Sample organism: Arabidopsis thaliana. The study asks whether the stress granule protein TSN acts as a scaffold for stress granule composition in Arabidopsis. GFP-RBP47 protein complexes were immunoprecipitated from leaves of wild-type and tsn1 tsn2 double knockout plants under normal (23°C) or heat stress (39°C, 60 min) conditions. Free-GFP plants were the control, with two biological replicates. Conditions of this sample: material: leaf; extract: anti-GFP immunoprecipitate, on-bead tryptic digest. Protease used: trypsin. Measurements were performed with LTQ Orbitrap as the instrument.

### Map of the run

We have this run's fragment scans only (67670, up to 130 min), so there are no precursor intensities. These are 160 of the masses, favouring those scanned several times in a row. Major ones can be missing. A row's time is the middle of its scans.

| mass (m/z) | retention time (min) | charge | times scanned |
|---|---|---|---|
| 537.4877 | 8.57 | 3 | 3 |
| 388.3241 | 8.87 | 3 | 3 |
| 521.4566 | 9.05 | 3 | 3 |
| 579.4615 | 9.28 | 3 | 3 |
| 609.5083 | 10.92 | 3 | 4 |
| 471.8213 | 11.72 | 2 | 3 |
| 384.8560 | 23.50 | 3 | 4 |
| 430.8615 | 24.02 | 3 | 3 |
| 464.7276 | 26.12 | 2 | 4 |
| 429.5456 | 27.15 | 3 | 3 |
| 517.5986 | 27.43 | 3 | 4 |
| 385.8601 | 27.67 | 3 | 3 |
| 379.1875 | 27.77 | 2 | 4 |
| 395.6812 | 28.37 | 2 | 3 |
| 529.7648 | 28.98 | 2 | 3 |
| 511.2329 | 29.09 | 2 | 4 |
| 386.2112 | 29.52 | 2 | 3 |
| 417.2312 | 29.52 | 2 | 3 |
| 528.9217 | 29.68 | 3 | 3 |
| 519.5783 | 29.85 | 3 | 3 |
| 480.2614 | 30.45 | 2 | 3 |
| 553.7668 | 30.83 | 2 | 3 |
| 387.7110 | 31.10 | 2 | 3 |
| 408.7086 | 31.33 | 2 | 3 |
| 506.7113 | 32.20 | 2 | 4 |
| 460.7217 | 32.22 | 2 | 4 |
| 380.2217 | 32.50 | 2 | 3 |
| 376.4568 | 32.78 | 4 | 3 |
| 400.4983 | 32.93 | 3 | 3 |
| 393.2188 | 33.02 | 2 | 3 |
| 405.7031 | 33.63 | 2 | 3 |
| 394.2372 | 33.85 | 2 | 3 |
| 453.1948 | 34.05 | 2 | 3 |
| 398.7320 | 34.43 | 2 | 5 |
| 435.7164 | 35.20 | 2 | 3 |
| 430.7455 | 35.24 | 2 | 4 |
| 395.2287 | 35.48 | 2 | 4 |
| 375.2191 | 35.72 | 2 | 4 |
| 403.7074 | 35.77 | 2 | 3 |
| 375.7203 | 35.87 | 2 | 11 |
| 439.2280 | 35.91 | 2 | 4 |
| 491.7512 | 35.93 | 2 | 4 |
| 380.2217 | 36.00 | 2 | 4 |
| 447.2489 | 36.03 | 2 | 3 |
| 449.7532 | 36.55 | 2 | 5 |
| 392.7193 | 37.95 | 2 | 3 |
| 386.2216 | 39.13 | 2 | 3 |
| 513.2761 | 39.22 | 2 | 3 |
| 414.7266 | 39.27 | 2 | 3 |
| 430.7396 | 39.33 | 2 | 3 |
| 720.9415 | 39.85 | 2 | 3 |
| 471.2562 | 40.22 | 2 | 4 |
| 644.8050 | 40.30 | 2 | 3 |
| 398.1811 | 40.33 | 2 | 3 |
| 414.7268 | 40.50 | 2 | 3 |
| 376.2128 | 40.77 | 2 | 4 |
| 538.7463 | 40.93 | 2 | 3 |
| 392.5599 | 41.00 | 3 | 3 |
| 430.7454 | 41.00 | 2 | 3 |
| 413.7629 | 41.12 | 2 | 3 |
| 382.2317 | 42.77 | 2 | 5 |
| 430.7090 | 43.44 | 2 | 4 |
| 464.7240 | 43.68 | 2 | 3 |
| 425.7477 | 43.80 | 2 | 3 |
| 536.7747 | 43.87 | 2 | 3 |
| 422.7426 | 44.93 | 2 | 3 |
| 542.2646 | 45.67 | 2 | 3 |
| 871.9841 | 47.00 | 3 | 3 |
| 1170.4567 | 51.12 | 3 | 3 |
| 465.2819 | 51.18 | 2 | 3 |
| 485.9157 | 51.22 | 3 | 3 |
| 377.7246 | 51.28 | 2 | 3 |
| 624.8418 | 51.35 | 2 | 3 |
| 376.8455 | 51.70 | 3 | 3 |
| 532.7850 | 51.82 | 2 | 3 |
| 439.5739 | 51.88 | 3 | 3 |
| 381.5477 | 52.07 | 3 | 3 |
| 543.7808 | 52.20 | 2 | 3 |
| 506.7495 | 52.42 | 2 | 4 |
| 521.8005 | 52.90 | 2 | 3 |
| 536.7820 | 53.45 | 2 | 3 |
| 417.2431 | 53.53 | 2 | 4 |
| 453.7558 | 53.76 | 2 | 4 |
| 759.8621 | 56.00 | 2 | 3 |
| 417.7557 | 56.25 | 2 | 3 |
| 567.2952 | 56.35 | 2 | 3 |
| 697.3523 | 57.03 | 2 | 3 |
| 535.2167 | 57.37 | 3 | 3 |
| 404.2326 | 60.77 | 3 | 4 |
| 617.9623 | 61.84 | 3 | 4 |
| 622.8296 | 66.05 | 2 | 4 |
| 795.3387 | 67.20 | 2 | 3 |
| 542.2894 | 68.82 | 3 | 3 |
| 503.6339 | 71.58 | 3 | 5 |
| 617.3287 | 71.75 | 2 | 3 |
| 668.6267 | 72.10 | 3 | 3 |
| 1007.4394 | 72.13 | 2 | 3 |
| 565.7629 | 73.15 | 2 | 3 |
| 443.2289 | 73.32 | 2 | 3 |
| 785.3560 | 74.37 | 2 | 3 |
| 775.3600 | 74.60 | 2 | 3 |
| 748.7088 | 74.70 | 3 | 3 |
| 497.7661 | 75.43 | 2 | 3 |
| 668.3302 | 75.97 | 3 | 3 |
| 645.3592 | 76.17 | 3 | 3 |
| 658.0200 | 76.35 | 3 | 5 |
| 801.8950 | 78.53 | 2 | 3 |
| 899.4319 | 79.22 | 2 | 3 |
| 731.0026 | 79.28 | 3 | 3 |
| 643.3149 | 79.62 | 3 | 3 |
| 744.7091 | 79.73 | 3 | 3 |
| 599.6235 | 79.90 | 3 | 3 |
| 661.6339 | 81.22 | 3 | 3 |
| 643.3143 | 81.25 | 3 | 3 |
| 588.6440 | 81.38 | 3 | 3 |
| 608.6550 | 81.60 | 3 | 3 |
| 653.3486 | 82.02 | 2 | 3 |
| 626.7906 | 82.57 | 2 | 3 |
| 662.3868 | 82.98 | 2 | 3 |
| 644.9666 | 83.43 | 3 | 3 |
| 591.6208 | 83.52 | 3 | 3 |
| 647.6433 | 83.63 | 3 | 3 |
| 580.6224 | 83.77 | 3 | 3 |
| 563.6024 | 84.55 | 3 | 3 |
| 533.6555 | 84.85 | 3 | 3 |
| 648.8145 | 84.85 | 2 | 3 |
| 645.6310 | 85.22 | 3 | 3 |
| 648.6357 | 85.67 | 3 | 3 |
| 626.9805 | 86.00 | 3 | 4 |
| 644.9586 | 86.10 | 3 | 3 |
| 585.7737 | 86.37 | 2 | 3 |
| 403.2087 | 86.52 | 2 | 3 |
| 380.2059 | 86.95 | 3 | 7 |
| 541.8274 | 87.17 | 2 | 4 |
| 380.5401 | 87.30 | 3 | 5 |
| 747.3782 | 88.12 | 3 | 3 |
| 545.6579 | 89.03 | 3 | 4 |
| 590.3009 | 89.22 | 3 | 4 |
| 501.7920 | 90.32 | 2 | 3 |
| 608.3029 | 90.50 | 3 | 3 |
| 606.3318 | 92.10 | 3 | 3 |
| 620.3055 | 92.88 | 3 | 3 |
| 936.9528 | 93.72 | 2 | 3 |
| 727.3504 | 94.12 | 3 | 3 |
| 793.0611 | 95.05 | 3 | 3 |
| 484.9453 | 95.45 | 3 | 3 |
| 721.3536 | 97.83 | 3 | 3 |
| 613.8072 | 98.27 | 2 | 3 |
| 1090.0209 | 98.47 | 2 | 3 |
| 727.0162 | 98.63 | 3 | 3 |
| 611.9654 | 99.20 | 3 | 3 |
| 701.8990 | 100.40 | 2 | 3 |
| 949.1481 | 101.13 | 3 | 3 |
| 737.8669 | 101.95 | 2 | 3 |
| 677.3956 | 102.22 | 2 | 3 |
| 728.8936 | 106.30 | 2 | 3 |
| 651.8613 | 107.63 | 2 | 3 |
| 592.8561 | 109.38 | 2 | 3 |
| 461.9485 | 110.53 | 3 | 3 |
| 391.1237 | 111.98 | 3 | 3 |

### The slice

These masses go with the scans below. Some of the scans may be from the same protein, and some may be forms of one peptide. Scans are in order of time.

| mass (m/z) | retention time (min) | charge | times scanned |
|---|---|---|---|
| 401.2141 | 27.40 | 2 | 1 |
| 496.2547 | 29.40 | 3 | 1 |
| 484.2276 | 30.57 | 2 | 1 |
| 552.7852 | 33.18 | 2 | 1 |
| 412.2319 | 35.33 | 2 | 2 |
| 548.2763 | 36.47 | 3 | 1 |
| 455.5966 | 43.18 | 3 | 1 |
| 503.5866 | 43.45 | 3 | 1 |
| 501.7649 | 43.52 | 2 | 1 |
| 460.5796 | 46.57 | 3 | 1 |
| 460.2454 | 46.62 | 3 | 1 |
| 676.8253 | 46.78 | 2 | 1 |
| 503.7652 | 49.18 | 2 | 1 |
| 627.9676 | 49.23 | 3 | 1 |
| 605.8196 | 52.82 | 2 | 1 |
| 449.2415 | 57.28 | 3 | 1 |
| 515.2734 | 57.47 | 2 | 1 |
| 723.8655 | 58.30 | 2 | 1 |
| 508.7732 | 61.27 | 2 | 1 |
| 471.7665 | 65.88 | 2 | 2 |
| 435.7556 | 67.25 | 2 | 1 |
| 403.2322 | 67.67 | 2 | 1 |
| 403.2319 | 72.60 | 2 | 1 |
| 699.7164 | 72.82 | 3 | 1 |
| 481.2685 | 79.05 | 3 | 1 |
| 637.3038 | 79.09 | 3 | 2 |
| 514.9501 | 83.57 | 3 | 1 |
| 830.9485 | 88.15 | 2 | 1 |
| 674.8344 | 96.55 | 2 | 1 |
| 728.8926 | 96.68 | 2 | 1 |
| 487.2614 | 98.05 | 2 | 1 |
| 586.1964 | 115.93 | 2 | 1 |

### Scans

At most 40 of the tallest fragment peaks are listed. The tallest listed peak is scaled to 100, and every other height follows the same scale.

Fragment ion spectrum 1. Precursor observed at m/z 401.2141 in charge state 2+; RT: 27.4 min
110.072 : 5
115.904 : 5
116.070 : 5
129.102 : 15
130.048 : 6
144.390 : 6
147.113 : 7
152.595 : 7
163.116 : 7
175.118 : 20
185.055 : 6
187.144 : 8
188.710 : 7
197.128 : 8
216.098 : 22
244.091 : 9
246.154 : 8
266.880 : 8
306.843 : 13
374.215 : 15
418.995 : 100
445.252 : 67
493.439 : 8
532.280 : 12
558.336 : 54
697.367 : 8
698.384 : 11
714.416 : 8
Potential peptides:
- NEIAQAR 98%
From: 25S rRNA (cytosine-C(5))-methyltransferase NOP2A (NOP2A, Q9FG73) (or a close relative)
Matched peaks: y1 = 175.12, a2 = 216.10, b2 = 244.09, y2 = 246.15, y3 = 374.22, y4 = 445.25, y5 = 558.34

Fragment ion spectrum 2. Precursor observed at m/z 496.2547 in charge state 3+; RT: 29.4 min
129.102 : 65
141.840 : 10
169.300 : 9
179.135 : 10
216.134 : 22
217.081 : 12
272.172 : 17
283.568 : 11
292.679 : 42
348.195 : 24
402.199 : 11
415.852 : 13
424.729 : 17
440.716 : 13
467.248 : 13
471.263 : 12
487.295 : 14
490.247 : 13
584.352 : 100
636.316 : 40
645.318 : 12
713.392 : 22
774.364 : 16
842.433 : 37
Potential peptides:
- SKSENVEEPSKPR 99%
From: 25S rRNA (cytosine-C(5))-methyltransferase NOP2A (NOP2A, Q9FG73)
Matched peaks: b2 = 216.13, internal SE = 217.08, y2 = 272.17, y5 2+ = 292.68, y6-H2O 2+ = 348.20, y8 2+ = 471.26, y4 = 487.30, precursor-H2O 3+ = 490.25, y5 = 584.35, y11 2+ = 636.32, b6 = 645.32, y6 = 713.39, b7 = 774.36, y7 = 842.43

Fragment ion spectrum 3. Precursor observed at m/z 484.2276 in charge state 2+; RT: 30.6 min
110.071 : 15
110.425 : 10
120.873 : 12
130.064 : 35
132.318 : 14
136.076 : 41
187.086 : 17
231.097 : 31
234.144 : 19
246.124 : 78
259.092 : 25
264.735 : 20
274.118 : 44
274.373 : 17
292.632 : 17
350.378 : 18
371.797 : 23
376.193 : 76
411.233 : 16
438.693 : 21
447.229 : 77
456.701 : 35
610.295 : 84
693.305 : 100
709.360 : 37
Potential peptides:
- EEVYAGGSR 99%
From: Metacaspase-4 (AMC4, O64517)
Matched peaks: imm(Y) = 136.08, a2 = 231.10, b2 = 259.09, y4 = 376.19, y5 = 447.23, y6 = 610.30, y7 = 709.36

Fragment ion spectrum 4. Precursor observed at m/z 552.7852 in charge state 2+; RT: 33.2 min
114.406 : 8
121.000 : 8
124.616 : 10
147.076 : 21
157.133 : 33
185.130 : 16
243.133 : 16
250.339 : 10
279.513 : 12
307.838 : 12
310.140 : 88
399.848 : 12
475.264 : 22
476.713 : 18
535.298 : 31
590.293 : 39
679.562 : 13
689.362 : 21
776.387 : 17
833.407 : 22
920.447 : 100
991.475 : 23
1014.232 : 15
Potential peptides:
- LASGSVDQTAR 99%
From: THO complex subunit 3 (THO3, Q9FKT5)
Matched peaks: a2 = 157.13, b2 = 185.13, y4 = 475.26, y5 = 590.29, y6 = 689.36, y7 = 776.39, y8 = 833.41, y9 = 920.45, y10 = 991.48

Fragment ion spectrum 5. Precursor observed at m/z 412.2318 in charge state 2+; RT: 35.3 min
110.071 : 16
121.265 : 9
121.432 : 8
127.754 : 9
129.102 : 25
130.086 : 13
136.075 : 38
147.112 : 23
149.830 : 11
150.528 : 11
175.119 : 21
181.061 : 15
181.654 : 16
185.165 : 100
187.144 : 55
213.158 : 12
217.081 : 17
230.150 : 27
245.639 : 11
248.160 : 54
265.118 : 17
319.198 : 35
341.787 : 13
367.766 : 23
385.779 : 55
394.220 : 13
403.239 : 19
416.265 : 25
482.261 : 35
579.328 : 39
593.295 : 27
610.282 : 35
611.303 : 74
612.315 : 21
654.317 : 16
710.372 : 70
Potential peptides:
- IVEYATK 99%
From: hypothetical protein (AT9943_LOCUS14558, A0A7G2EWL1)
Matched peaks: y1-H2O = 129.10, y1-NH3 = 130.09, imm(Y) = 136.08, y1 = 147.11, a2 = 185.17, b2 = 213.16, y2-H2O = 230.15, y2 = 248.16, y3 = 319.20, y4 = 482.26, y5-H2O = 593.30, y5 = 611.30, y6 = 710.37

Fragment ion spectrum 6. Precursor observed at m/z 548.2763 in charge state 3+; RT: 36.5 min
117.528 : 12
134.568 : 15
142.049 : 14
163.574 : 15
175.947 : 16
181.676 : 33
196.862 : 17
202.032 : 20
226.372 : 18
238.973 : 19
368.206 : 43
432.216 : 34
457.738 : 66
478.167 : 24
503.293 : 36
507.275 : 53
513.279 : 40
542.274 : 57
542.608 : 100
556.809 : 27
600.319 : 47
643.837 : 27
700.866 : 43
Potential peptides:
- QNNSSVVGERPVNDK 90%
From: Protein REDUCED CHLOROPLAST COVERAGE 2 (REC2, F4JKH6)
Matched peaks: y8 2+ = 457.74, y9 2+ = 507.28, precursor-H2O 3+ = 542.27, precursor-NH3 3+ = 542.61, y10 2+ = 556.81, y11 2+ = 600.32, y12 2+ = 643.84, y13 2+ = 700.87

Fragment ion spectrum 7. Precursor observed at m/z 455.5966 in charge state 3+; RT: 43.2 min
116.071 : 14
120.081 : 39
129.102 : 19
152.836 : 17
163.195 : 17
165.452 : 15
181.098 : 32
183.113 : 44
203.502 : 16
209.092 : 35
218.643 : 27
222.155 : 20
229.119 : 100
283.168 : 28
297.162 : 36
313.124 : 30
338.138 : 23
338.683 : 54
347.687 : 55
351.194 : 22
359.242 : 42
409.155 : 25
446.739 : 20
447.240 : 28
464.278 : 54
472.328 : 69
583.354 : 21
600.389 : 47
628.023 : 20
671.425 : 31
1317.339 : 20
Potential peptides:
- LRGHETAQILAR 99%
From: hypothetical protein (At3g09210, A0A654F6U1)
Matched peaks: b5 2+ = 297.16, b6-H2O 2+ = 338.68, b6 2+ = 347.69, internal RGH = 351.19, y3 = 359.24, b8 2+ = 447.24, b4 = 464.28, y4 = 472.33, y5-NH3 = 583.35, y5 = 600.39, y6 = 671.43

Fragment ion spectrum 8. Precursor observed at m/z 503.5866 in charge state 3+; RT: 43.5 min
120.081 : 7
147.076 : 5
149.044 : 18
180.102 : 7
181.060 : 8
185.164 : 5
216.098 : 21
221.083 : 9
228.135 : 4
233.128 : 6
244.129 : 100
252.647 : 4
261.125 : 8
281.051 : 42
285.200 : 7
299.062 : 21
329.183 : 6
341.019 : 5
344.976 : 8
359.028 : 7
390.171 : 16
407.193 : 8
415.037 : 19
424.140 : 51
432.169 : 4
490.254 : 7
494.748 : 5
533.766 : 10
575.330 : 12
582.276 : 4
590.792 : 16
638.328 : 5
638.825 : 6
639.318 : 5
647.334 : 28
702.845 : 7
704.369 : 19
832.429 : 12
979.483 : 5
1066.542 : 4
Potential peptides:
- SQLNSFQEASGGKR 99%
From: Dihydrolipoyllysine-residue acetyltransferase component 2 of pyruvate dehydrogenase complex, mitochondrial (At3g13930, Q8RWN9)
Matched peaks: imm(F) = 120.08, b2 = 216.10, y5 2+ = 252.65, b3 = 329.18, y9 2+ = 490.25, y10 2+ = 533.77, y6 = 575.33, y11-NH3 2+ = 582.28, y11 2+ = 590.79, y12-H2O 2+ = 638.33, y12-NH3 2+ = 638.83, y12 2+ = 647.33, y13-NH3 2+ = 702.85, y7 = 704.37, y8 = 832.43, y9 = 979.48, y10 = 1066.54

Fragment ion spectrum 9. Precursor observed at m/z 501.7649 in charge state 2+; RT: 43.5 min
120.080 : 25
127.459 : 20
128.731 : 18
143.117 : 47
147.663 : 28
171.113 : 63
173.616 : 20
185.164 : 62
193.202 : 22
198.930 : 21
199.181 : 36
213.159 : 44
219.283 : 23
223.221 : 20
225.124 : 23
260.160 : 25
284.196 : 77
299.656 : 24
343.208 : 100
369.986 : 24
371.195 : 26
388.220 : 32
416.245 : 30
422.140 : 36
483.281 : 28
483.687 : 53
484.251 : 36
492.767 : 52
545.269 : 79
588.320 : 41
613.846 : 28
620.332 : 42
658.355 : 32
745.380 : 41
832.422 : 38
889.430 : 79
Potential peptides:
- LGSSLSDPAR 99%
From: Small RNA degrading nuclease 3 (SDN3, Q8RXK2)
Matched peaks: a2 = 143.12, b2 = 171.11, y3 = 343.21, precursor-H2O 2+ = 492.77, y5 = 545.27, y6 = 658.36, y7 = 745.38, y8 = 832.42, y9 = 889.43

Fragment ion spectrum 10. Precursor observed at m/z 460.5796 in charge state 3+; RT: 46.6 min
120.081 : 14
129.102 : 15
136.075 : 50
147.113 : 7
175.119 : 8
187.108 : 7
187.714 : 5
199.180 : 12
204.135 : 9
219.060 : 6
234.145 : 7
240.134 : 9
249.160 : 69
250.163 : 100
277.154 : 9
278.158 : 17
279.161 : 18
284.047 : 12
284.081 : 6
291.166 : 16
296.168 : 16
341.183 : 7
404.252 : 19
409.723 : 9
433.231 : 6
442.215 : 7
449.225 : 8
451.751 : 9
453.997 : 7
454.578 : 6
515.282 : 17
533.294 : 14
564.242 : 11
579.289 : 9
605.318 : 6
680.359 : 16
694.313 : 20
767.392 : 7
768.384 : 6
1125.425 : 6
Potential peptides:
- KKEEPSFELSGK with an M+1 precursor 99%
From: FHA domain-containing protein DDL (DDL, Q8W4D8)
Matched peaks: imm(F) = 120.08, b2 2+ = 129.10, y1 = 147.11, y2-NH3 = 187.11, y2 = 204.14, y3 = 291.17, b6-H2O 2+ = 341.18, y4 = 404.25, b4 = 515.28, y5 = 533.29, b10-H2O 2+ = 579.29, y6 = 680.36, y7 = 767.39

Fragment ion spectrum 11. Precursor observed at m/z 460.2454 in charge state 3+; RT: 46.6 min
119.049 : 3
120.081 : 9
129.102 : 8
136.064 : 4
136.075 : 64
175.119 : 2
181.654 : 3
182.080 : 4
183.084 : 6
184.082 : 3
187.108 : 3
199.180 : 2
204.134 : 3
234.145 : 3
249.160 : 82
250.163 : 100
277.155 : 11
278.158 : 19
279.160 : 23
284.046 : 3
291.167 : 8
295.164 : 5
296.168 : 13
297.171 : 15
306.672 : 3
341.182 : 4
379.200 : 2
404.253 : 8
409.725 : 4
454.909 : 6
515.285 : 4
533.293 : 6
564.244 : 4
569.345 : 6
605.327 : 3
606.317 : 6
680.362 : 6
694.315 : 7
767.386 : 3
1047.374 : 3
Potential peptides:
- KKEEPSFELSGK 90%
From: FHA domain-containing protein DDL (DDL, Q8W4D8)
Matched peaks: imm(F) = 120.08, b2 2+ = 129.10, y2-NH3 = 187.11, y2 = 204.13, y3 = 291.17, b5 2+ = 306.67, b6-H2O 2+ = 341.18, y4 = 404.25, b4 = 515.29, y5 = 533.29, y6 = 680.36, y7 = 767.39

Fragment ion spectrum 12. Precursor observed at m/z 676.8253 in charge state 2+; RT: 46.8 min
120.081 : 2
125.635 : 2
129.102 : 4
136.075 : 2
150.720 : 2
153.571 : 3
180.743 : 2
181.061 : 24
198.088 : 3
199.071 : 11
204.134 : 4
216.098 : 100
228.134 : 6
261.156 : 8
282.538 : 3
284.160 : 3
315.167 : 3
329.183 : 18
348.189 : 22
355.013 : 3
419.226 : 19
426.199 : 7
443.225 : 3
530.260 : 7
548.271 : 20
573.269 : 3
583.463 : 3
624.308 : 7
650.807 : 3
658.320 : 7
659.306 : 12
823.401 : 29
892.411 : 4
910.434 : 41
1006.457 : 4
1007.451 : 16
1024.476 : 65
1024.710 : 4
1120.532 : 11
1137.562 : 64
Against scan 8, the neutral mass is about 156.10 Da lighter. Recurring here: that scan's b2 and b3. Shifted by that mass: that scan's y6 to 419.23 (y5 here), y7 to 548.27 (y6 here), y10 to 910.43 (y9 here).
Potential peptides:
- SQLNSFQEASGGK 99%
From: Dihydrolipoyllysine-residue acetyltransferase component 2 of pyruvate dehydrogenase complex, mitochondrial (At3g13930, Q8RWN9)
Matched peaks: imm(F) = 120.08, y1-H2O = 129.10, b2-H2O = 198.09, b2-NH3 = 199.07, y2 = 204.13, b2 = 216.10, internal LN = 228.13, y3 = 261.16, internal LNS = 315.17, b3 = 329.18, y4 = 348.19, y5 = 419.23, b4-NH3 = 426.20, b4 = 443.23, b5 = 530.26, y6 = 548.27, y12-H2O 2+ = 624.31, y7-H2O = 658.32, y8 = 823.40, y9-H2O = 892.41, y9 = 910.43, y10-H2O = 1006.46, y10-NH3 = 1007.45, y10 = 1024.48, y11-NH3 = 1120.53, y11 = 1137.56

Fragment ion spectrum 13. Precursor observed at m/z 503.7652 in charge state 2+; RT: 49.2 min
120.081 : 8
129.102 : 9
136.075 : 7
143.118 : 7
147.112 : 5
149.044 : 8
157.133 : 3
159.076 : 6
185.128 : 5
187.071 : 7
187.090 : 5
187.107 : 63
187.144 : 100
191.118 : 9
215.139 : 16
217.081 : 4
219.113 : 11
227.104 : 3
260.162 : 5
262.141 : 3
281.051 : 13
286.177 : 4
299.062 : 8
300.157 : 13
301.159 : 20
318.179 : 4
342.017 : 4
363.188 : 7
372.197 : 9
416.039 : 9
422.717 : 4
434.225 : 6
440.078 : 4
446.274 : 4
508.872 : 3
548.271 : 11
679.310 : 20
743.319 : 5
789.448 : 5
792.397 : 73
Potential peptides:
- TILMNATDK 99%
From: TOG domain-containing protein (AN1_LOCUS22780, A0A654G2K9)
Matched peaks: y1-H2O = 129.10, y1 = 147.11, a2 = 187.14, b2 = 215.14, internal TD = 217.08, y2 = 262.14, y3 = 363.19, y4 = 434.23, y5 = 548.27, y6 = 679.31, y7 = 792.40

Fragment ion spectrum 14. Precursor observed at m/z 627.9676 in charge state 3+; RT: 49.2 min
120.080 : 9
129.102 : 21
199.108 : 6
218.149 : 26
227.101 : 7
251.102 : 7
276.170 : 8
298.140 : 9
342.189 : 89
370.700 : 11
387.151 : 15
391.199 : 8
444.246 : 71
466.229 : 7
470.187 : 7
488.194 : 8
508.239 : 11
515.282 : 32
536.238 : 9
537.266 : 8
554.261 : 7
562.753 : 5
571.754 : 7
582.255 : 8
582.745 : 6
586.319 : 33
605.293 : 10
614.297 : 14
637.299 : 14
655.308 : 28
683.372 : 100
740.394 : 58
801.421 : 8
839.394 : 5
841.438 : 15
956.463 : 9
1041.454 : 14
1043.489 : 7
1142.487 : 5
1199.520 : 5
Potential peptides:
- FKDYTPSSDTGPAAPEAK 99%
From: Dihydrolipoyllysine-residue acetyltransferase component 2 of pyruvate dehydrogenase complex, mitochondrial (At3g13930, Q8RWN9)
Matched peaks: imm(F) = 120.08, y1-H2O = 129.10, internal TP = 199.11, y2 = 218.15, internal PE = 227.10, b2 = 276.17, internal APE = 298.14, y7 2+ = 342.19, y8 2+ = 370.70, internal PSSD = 387.15, b3 = 391.20, y4 = 444.25, internal PAAPE = 466.23, internal KDYT = 508.24, y5 = 515.28, internal PAAPEA = 537.27, b4 = 554.26, b10-H2O 2+ = 562.75, b10 2+ = 571.75, y6 = 586.32, y13-H2O 2+ = 605.29, y13 2+ = 614.30, b5-H2O = 637.30, b5 = 655.31, y7 = 683.37, y8 = 740.39, b7 = 839.39, y9 = 841.44, y10 = 956.46, b9 = 1041.45, y11 = 1043.49, b11 = 1199.52

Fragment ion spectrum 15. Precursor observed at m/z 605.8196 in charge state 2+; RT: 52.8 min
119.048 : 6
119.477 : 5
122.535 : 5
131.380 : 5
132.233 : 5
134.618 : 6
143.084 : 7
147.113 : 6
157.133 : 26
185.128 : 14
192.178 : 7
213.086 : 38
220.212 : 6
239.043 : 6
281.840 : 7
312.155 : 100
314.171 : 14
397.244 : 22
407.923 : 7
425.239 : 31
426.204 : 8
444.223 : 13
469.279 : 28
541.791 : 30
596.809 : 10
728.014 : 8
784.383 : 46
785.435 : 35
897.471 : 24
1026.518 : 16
Potential peptides:
- ALELGEEPPQK 99%
From: hypothetical protein (AT9943_LOCUS14558, A0A7G2EWL1)
Matched peaks: y1 = 147.11, a2 = 157.13, b2 = 185.13, b3 = 314.17, y4 = 469.28, precursor-H2O 2+ = 596.81, y7 = 784.38, y8 = 897.47, y9 = 1026.52

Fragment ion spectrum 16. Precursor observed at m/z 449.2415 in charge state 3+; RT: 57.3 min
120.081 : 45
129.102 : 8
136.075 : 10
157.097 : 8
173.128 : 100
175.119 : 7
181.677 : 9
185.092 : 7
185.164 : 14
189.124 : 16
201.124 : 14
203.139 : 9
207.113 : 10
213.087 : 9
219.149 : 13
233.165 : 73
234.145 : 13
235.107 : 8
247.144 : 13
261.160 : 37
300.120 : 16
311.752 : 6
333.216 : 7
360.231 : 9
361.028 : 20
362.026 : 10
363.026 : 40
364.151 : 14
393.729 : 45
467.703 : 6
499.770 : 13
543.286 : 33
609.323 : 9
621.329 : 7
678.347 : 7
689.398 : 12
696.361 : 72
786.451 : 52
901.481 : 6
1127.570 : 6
Potential peptides:
- FISPDPSKDAIR 99%
From: Thioredoxin-like protein CITRX, chloroplastic (CITRX, Q9M7X9)
Matched peaks: imm(F) = 120.08, y1 = 175.12, a2 = 233.17, b2 = 261.16, internal SPD = 300.12, y7 2+ = 393.73, y9 2+ = 499.77, y10 2+ = 543.29, y6 = 689.40, y7 = 786.45, y8 = 901.48

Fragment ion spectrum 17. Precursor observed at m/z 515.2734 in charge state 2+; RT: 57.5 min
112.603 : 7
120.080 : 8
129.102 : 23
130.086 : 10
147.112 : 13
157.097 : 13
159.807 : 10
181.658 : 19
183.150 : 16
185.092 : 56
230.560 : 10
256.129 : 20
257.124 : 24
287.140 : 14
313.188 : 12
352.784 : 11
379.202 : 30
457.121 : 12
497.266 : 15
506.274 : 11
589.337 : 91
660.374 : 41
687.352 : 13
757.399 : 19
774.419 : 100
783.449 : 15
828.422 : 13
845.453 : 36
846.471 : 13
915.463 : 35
Potential peptides:
- (+42.01)-AAANAPITMK 99%
From: Clathrin heavy chain 2 (CHC2, Q0WLB5)
Matched peaks: y1-H2O = 129.10, y1-NH3 = 130.09, y1 = 147.11, a2 = 157.10, b2 = 185.09, b3 = 256.13, internal AAN = 257.12, y3 = 379.20, y5 = 589.34, y6 = 660.37, y7 = 774.42, y8-NH3 = 828.42, y8 = 845.45

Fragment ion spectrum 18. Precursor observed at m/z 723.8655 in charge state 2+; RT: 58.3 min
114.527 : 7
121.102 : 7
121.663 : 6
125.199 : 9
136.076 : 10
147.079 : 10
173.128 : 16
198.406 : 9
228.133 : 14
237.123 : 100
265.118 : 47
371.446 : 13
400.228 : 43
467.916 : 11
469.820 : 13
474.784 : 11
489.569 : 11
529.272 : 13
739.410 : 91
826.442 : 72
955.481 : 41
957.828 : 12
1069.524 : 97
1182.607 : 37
Potential peptides:
- TYINESPIEPQR 99%
From: FHA domain-containing protein DDL (DDL, Q8W4D8)
Matched peaks: imm(Y) = 136.08, internal IN = 228.13, a2 = 237.12, b2 = 265.12, y3 = 400.23, y4 = 529.27, y6 = 739.41, y7 = 826.44, y8 = 955.48, y9 = 1069.52, y10 = 1182.61

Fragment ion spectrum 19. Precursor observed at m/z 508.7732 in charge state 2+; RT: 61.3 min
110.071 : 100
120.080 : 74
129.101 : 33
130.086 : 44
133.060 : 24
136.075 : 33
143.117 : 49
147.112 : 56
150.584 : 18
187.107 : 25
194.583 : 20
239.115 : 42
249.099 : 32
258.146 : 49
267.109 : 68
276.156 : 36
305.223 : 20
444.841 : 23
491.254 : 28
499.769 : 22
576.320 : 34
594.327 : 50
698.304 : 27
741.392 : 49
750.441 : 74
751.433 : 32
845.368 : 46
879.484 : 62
Potential peptides:
- HELTLFEK 90%
From: Uncharacterized protein At2g31800 (At2g31800, Q9SKC0)
Matched peaks: imm(H) = 110.07, imm(F) = 120.08, y1-H2O = 129.10, y1-NH3 = 130.09, y1 = 147.11, a2 = 239.12, b2-H2O = 249.10, y2-H2O = 258.15, b2 = 267.11, y2 = 276.16, internal TLFE = 491.25, precursor-H2O 2+ = 499.77, b5-H2O = 576.32, b5 = 594.33, b6 = 741.39, y6 = 750.44, y7 = 879.48

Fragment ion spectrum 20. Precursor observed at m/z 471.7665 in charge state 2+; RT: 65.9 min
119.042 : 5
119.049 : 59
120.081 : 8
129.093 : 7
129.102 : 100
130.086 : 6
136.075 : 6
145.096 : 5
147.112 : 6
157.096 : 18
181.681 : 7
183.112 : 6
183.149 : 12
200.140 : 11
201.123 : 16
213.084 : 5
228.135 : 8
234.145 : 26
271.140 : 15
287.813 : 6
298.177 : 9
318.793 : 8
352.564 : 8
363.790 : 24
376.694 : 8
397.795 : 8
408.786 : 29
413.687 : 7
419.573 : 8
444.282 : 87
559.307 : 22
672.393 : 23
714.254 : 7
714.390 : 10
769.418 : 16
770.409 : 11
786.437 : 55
Potential peptides:
- GVNLDPLSK 99%
From: 25S rRNA (cytosine-C(5))-methyltransferase NOP2A (NOP2A, Q9FG73) (or a close relative)
Matched peaks: a2 = 129.10, y1-NH3 = 130.09, y1 = 147.11, b2 = 157.10, internal LS-H2O = 183.11, internal NL-CO = 200.14, internal LS = 201.12, internal NL = 228.14, y2 = 234.15, b3 = 271.14, internal PLS = 298.18, y4 = 444.28, y5 = 559.31, y6 = 672.39, y7-NH3 = 769.42, y7 = 786.44

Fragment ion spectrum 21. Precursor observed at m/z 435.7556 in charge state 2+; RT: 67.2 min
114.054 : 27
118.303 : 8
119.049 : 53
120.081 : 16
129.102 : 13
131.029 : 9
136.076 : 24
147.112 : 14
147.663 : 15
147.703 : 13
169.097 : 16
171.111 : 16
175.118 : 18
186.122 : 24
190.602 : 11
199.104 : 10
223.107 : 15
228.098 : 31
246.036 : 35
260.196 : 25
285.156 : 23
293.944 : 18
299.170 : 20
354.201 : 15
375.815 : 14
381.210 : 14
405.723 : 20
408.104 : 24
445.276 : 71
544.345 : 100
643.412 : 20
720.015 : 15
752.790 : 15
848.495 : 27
Potential peptides:
- (+42.01)-ANVVGQLK 99%
From: Uncharacterized protein At2g31800 (At2g31800, Q9SKC0)
Matched peaks: b1 = 114.05, y1-H2O = 129.10, y1 = 147.11, b2 = 228.10, y2 = 260.20, internal VGQ = 285.16, a3 = 299.17, y4 = 445.28, y5 = 544.35, y6 = 643.41

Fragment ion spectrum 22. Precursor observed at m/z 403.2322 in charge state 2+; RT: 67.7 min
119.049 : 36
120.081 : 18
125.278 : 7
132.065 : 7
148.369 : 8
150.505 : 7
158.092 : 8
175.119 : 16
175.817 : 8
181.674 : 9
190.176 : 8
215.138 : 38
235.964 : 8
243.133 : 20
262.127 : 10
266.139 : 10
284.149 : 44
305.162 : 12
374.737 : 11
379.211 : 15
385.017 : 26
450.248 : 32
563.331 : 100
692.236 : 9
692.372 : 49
Potential peptides:
- IELAGFR 99%
From: Bms1-type G domain-containing protein (AXX17_At1g06360, A0A178WK84)
Matched peaks: imm(F) = 120.08, y1-NH3 = 158.09, y1 = 175.12, a2 = 215.14, b2 = 243.13, y2-NH3 = 305.16, y3 = 379.21, y4 = 450.25, y5 = 563.33, y6 = 692.37

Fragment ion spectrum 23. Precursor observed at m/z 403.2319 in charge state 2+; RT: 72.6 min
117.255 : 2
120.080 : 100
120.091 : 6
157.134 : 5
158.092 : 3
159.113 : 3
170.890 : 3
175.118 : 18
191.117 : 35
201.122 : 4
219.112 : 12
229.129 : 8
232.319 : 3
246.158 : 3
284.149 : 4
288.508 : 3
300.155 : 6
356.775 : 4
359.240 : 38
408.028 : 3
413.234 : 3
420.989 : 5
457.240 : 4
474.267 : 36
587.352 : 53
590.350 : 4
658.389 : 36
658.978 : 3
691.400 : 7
Potential peptides:
- FALDIAR 98%
From: Uncharacterized protein At2g31800 (At2g31800, Q9SKC0) (or a close relative)
Matched peaks: imm(F) = 120.08, y1-NH3 = 158.09, y1 = 175.12, a2 = 191.12, b2 = 219.11, y2-NH3 = 229.13, y2 = 246.16, internal ALD = 300.16, y3 = 359.24, y4-NH3 = 457.24, y4 = 474.27, y5 = 587.35, y6 = 658.39

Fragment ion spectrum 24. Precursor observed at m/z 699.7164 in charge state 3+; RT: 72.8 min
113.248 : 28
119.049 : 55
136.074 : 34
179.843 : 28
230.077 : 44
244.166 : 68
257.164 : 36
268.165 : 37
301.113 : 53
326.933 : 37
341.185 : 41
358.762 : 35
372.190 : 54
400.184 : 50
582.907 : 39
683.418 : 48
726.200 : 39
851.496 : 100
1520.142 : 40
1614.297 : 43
Potential peptides:
- GGDVAPVAAPAPAATPAPTAAVPK 60%
From: Large ribosomal subunit protein eL19x (RPL19A, Q9SRX2), if the peptide is right
Matched peaks: b3 = 230.08, y2 = 244.17, internal VAP = 268.17, internal PAAT = 341.19, a5 = 372.19, b5 = 400.18, y9 = 851.50

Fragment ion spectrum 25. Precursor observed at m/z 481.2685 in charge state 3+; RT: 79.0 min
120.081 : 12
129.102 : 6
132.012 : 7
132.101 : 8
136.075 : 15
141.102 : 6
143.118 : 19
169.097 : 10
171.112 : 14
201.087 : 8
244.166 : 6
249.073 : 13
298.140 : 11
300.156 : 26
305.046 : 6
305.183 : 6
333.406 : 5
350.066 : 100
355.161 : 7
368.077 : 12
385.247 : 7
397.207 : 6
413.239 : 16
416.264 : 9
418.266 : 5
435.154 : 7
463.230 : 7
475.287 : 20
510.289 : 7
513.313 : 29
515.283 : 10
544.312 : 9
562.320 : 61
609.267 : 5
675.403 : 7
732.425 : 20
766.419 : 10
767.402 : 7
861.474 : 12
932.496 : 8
Potential peptides:
- VAEIPAEGLSGLGTK 99%
From: Large ribosomal subunit protein eL31z (RPL31A, Q9SLL7) (or a close relative)
Matched peaks: y1-H2O = 129.10, internal PA-CO = 141.10, a2 = 143.12, internal PA = 169.10, b2 = 171.11, internal AE = 201.09, internal PAE = 298.14, b3 = 300.16, y3 = 305.18, internal PAEG = 355.16, a4 = 385.25, b4 = 413.24, y4 = 418.27, y5 = 475.29, b5 = 510.29, y11 2+ = 515.28, y6-H2O = 544.31, y6 = 562.32, y7 = 675.40, y8 = 732.43, y9 = 861.47

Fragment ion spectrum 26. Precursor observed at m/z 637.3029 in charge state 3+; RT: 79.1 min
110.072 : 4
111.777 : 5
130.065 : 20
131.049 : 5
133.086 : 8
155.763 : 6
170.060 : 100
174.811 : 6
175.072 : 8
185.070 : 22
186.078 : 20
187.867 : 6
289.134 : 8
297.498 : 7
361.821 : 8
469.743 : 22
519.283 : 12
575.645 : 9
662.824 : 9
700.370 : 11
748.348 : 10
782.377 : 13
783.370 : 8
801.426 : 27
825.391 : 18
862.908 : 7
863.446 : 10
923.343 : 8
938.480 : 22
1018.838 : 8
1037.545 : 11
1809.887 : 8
Potential peptides: no peptide assigned

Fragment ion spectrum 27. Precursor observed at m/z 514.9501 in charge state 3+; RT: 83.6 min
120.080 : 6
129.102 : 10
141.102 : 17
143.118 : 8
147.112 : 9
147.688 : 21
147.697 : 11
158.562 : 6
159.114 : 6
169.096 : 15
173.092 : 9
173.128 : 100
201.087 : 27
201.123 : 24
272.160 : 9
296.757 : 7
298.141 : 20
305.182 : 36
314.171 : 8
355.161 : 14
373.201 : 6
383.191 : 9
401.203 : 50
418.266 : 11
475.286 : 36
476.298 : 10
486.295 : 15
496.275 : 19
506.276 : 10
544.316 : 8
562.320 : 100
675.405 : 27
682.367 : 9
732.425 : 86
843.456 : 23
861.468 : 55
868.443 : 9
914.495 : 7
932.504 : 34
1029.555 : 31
Relative to scan 25, the neutral mass is about 101.04 Da heavier. The peaks in common include that scan's y3, y4, y5, y6, y7, y8 and y9. Moved by the same mass: scan 25's b2 to 272.16 (b3 here), b3 to 401.20 (b4 here).
Potential peptides:
- TVAEIPAEGLSGLGTK 99%
From: Large ribosomal subunit protein eL31z (RPL31A, Q9SLL7) (or a close relative)
Matched peaks: y1-H2O = 129.10, internal PA-CO = 141.10, y1 = 147.11, internal PA = 169.10, internal AE-CO = 173.09, a2 = 173.13, internal AE = 201.09, b2 = 201.12, b3 = 272.16, internal PAE = 298.14, y3 = 305.18, internal AEI = 314.17, internal PAEG = 355.16, b4-H2O = 383.19, b4 = 401.20, y4 = 418.27, y5 = 475.29, b5-H2O = 496.28, y11-H2O 2+ = 506.28, y6 = 562.32, y7 = 675.41, y8 = 732.43, y9-H2O = 843.46, y9 = 861.47, b9 = 868.44, y10-H2O = 914.50, y10 = 932.50, y11 = 1029.56

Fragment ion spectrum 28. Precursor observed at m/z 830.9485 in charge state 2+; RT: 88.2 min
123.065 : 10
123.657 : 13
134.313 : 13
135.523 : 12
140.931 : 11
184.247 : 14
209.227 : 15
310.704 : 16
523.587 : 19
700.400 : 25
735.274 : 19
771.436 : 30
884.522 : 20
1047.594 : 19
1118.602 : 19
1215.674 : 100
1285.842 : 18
Potential peptides:
- STVGTPAYIAPEVLSR 90%
From: Serine/threonine-protein kinase SRK2G (SRK2G, P43292) (or a close relative)
Matched peaks: y6 = 700.40, y7 = 771.44, y8 = 884.52, y9 = 1047.59, y11 = 1215.67

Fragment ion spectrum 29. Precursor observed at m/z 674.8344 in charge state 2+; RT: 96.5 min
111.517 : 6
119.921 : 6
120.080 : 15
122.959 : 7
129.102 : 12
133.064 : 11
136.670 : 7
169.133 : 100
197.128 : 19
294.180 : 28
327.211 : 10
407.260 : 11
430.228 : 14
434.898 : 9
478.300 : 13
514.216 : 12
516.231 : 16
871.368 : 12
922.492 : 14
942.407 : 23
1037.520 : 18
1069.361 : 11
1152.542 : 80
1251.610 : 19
Potential peptides:
- PVDDSDLEAIFK 99%
From: hypothetical protein (At3g09210, A0A654F6U1)
Matched peaks: imm(F) = 120.08, y1-H2O = 129.10, a2 = 169.13, b2 = 197.13, y2 = 294.18, y3 = 407.26, y4 = 478.30, b5 = 514.22, b8 = 871.37, y8 = 922.49, b9 = 942.41, y9 = 1037.52, y10 = 1152.54, y11 = 1251.61

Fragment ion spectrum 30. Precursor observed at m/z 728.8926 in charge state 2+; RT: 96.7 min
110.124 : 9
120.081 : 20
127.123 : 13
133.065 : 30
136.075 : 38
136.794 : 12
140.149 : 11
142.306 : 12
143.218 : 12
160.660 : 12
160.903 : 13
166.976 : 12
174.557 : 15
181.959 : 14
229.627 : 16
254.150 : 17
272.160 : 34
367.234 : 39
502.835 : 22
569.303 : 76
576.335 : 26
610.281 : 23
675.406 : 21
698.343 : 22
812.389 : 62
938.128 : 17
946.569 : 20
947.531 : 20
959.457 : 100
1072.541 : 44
Potential peptides:
- GITLLFNEPPEAR 99%
From: FHA domain-containing protein DDL (DDL, Q8W4D8)
Matched peaks: imm(F) = 120.08, b3-H2O = 254.15, b3 = 272.16, b4-H2O = 367.23, y5 = 569.30, y6 = 698.34, y7 = 812.39, y8 = 959.46, y9 = 1072.54

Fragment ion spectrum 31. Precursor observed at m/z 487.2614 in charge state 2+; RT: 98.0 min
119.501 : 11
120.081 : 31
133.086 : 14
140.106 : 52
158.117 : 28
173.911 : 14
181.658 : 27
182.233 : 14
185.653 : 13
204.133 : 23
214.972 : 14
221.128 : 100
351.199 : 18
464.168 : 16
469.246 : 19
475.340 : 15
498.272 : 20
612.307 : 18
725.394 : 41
Potential peptides:
- TFINFFGK 99%
From: Bms1-type G domain-containing protein (AXX17_At1g06360, A0A178WK84)
Matched peaks: imm(F) = 120.08, y2 = 204.13, a2 = 221.13, y3 = 351.20, y4 = 498.27, y5 = 612.31, y6 = 725.39

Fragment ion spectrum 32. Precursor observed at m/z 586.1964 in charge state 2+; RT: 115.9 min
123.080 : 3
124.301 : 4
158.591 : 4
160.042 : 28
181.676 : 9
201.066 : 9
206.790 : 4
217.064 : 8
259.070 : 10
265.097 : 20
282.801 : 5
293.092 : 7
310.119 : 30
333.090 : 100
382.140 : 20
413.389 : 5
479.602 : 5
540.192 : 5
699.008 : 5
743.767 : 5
Potential peptides: unassigned

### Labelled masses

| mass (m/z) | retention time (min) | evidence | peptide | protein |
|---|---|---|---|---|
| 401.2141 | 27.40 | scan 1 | NEIAQAR | NOP2A (or a close relative) |
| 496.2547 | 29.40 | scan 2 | SKSENVEEPSKPR | NOP2A |
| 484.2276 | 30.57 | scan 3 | EEVYAGGSR | AMC4 |
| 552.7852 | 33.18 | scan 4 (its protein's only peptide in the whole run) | LASGSVDQTAR | THO3 (rests on one peptide) |
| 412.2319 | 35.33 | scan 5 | IVEYATK | hypothetical protein (A0A7G2EWL1) |
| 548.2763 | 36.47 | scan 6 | QNNSSVVGERPVNDK | REC2 |
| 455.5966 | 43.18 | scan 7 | LRGHETAQILAR | hypothetical protein (A0A654F6U1) |
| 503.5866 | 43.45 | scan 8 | SQLNSFQEASGGKR | At3g13930 |
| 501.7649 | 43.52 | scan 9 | LGSSLSDPAR | SDN3 |
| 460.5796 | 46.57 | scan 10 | KKEEPSFELSGK with an M+1 precursor | DDL |
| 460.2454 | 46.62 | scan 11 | KKEEPSFELSGK | DDL |
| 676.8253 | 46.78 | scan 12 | SQLNSFQEASGGK | At3g13930 |
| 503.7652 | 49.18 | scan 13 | TILMNATDK | TOG domain-containing protein (A0A654G2K9) |
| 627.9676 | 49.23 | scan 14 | FKDYTPSSDTGPAAPEAK | At3g13930 |
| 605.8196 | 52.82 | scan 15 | ALELGEEPPQK | hypothetical protein (A0A7G2EWL1) |
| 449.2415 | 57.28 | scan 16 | FISPDPSKDAIR | CITRX |
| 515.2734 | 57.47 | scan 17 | (+42.01)-AAANAPITMK | CHC2 |
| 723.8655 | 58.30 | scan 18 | TYINESPIEPQR | DDL |
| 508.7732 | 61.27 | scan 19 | HELTLFEK | Uncharacterized protein At2g31800 (Q9SKC0) |
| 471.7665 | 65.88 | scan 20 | GVNLDPLSK | NOP2A (or a close relative) |
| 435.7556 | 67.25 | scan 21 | (+42.01)-ANVVGQLK | Uncharacterized protein At2g31800 (Q9SKC0) |
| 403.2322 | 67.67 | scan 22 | IELAGFR | Bms1-type G domain-containing protein (A0A178WK84) |
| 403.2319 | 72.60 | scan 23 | FALDIAR | Uncharacterized protein At2g31800 (Q9SKC0) (or a close relative) |
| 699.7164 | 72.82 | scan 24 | GGDVAPVAAPAPAATPAPTAAVPK (uncertain) | RPL19A, if the peptide is right |
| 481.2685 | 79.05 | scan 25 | VAEIPAEGLSGLGTK | RPL31A (or a close relative) |
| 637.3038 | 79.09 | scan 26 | unlabelled | - |
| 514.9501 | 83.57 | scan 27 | TVAEIPAEGLSGLGTK | RPL31A (or a close relative) |
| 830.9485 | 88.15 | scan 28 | STVGTPAYIAPEVLSR | SRK2G (or a close relative) |
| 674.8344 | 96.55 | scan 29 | PVDDSDLEAIFK | hypothetical protein (A0A654F6U1) |
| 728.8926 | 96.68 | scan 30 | GITLLFNEPPEAR | DDL |
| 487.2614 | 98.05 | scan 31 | TFINFFGK | Bms1-type G domain-containing protein (A0A178WK84) |
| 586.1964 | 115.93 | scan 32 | unlabelled | - |

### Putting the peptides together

- Scans 1, 2 and 20: 3 peptides of 25S rRNA (cytosine-C(5))-methyltransferase NOP2A (NOP2A, Q9FG73). These scans cover residues 307-315, 638-650 and 661-667 of its 682 residues. 2 of the peptides could also come from a close relative.
- Scans 5 and 15: 2 peptides of hypothetical protein (AT9943_LOCUS14558, A0A7G2EWL1). These scans cover residues 74-84 and 168-174 of its 788 residues.
- Scans 7 and 29: 2 peptides of hypothetical protein (At3g09210, A0A654F6U1). These scans cover residues 106-117 and 198-209 of its 333 residues.
- Scans 8, 12 and 14: 3 peptides of Dihydrolipoyllysine-residue acetyltransferase component 2 of pyruvate dehydrogenase complex, mitochondrial (At3g13930, Q8RWN9). These scans cover residues 196-213 and 351-364 of its 539 residues.
- Scans 10, 11, 18 and 30: 3 peptides of FHA domain-containing protein DDL (DDL, Q8W4D8). These scans cover residues 157-168, 178-190 and 275-286 of its 314 residues.
- Scans 19, 21 and 23: 3 peptides of Uncharacterized protein At2g31800 (At2g31800, Q9SKC0). These scans cover residues 2-9, 228-235 and 284-290 of its 489 residues. 1 of the peptides could also come from a close relative.
- Scans 22 and 31: 2 peptides of Bms1-type G domain-containing protein (AXX17_At1g06360, A0A178WK84). These scans cover residues 405-412 and 773-779 of its 1175 residues.
- Scans 25 and 27: 2 peptides of Large ribosomal subunit protein eL31z (RPL31A, Q9SLL7). These scans cover residues 98-113 of its 119 residues. Each could also come from a close relative.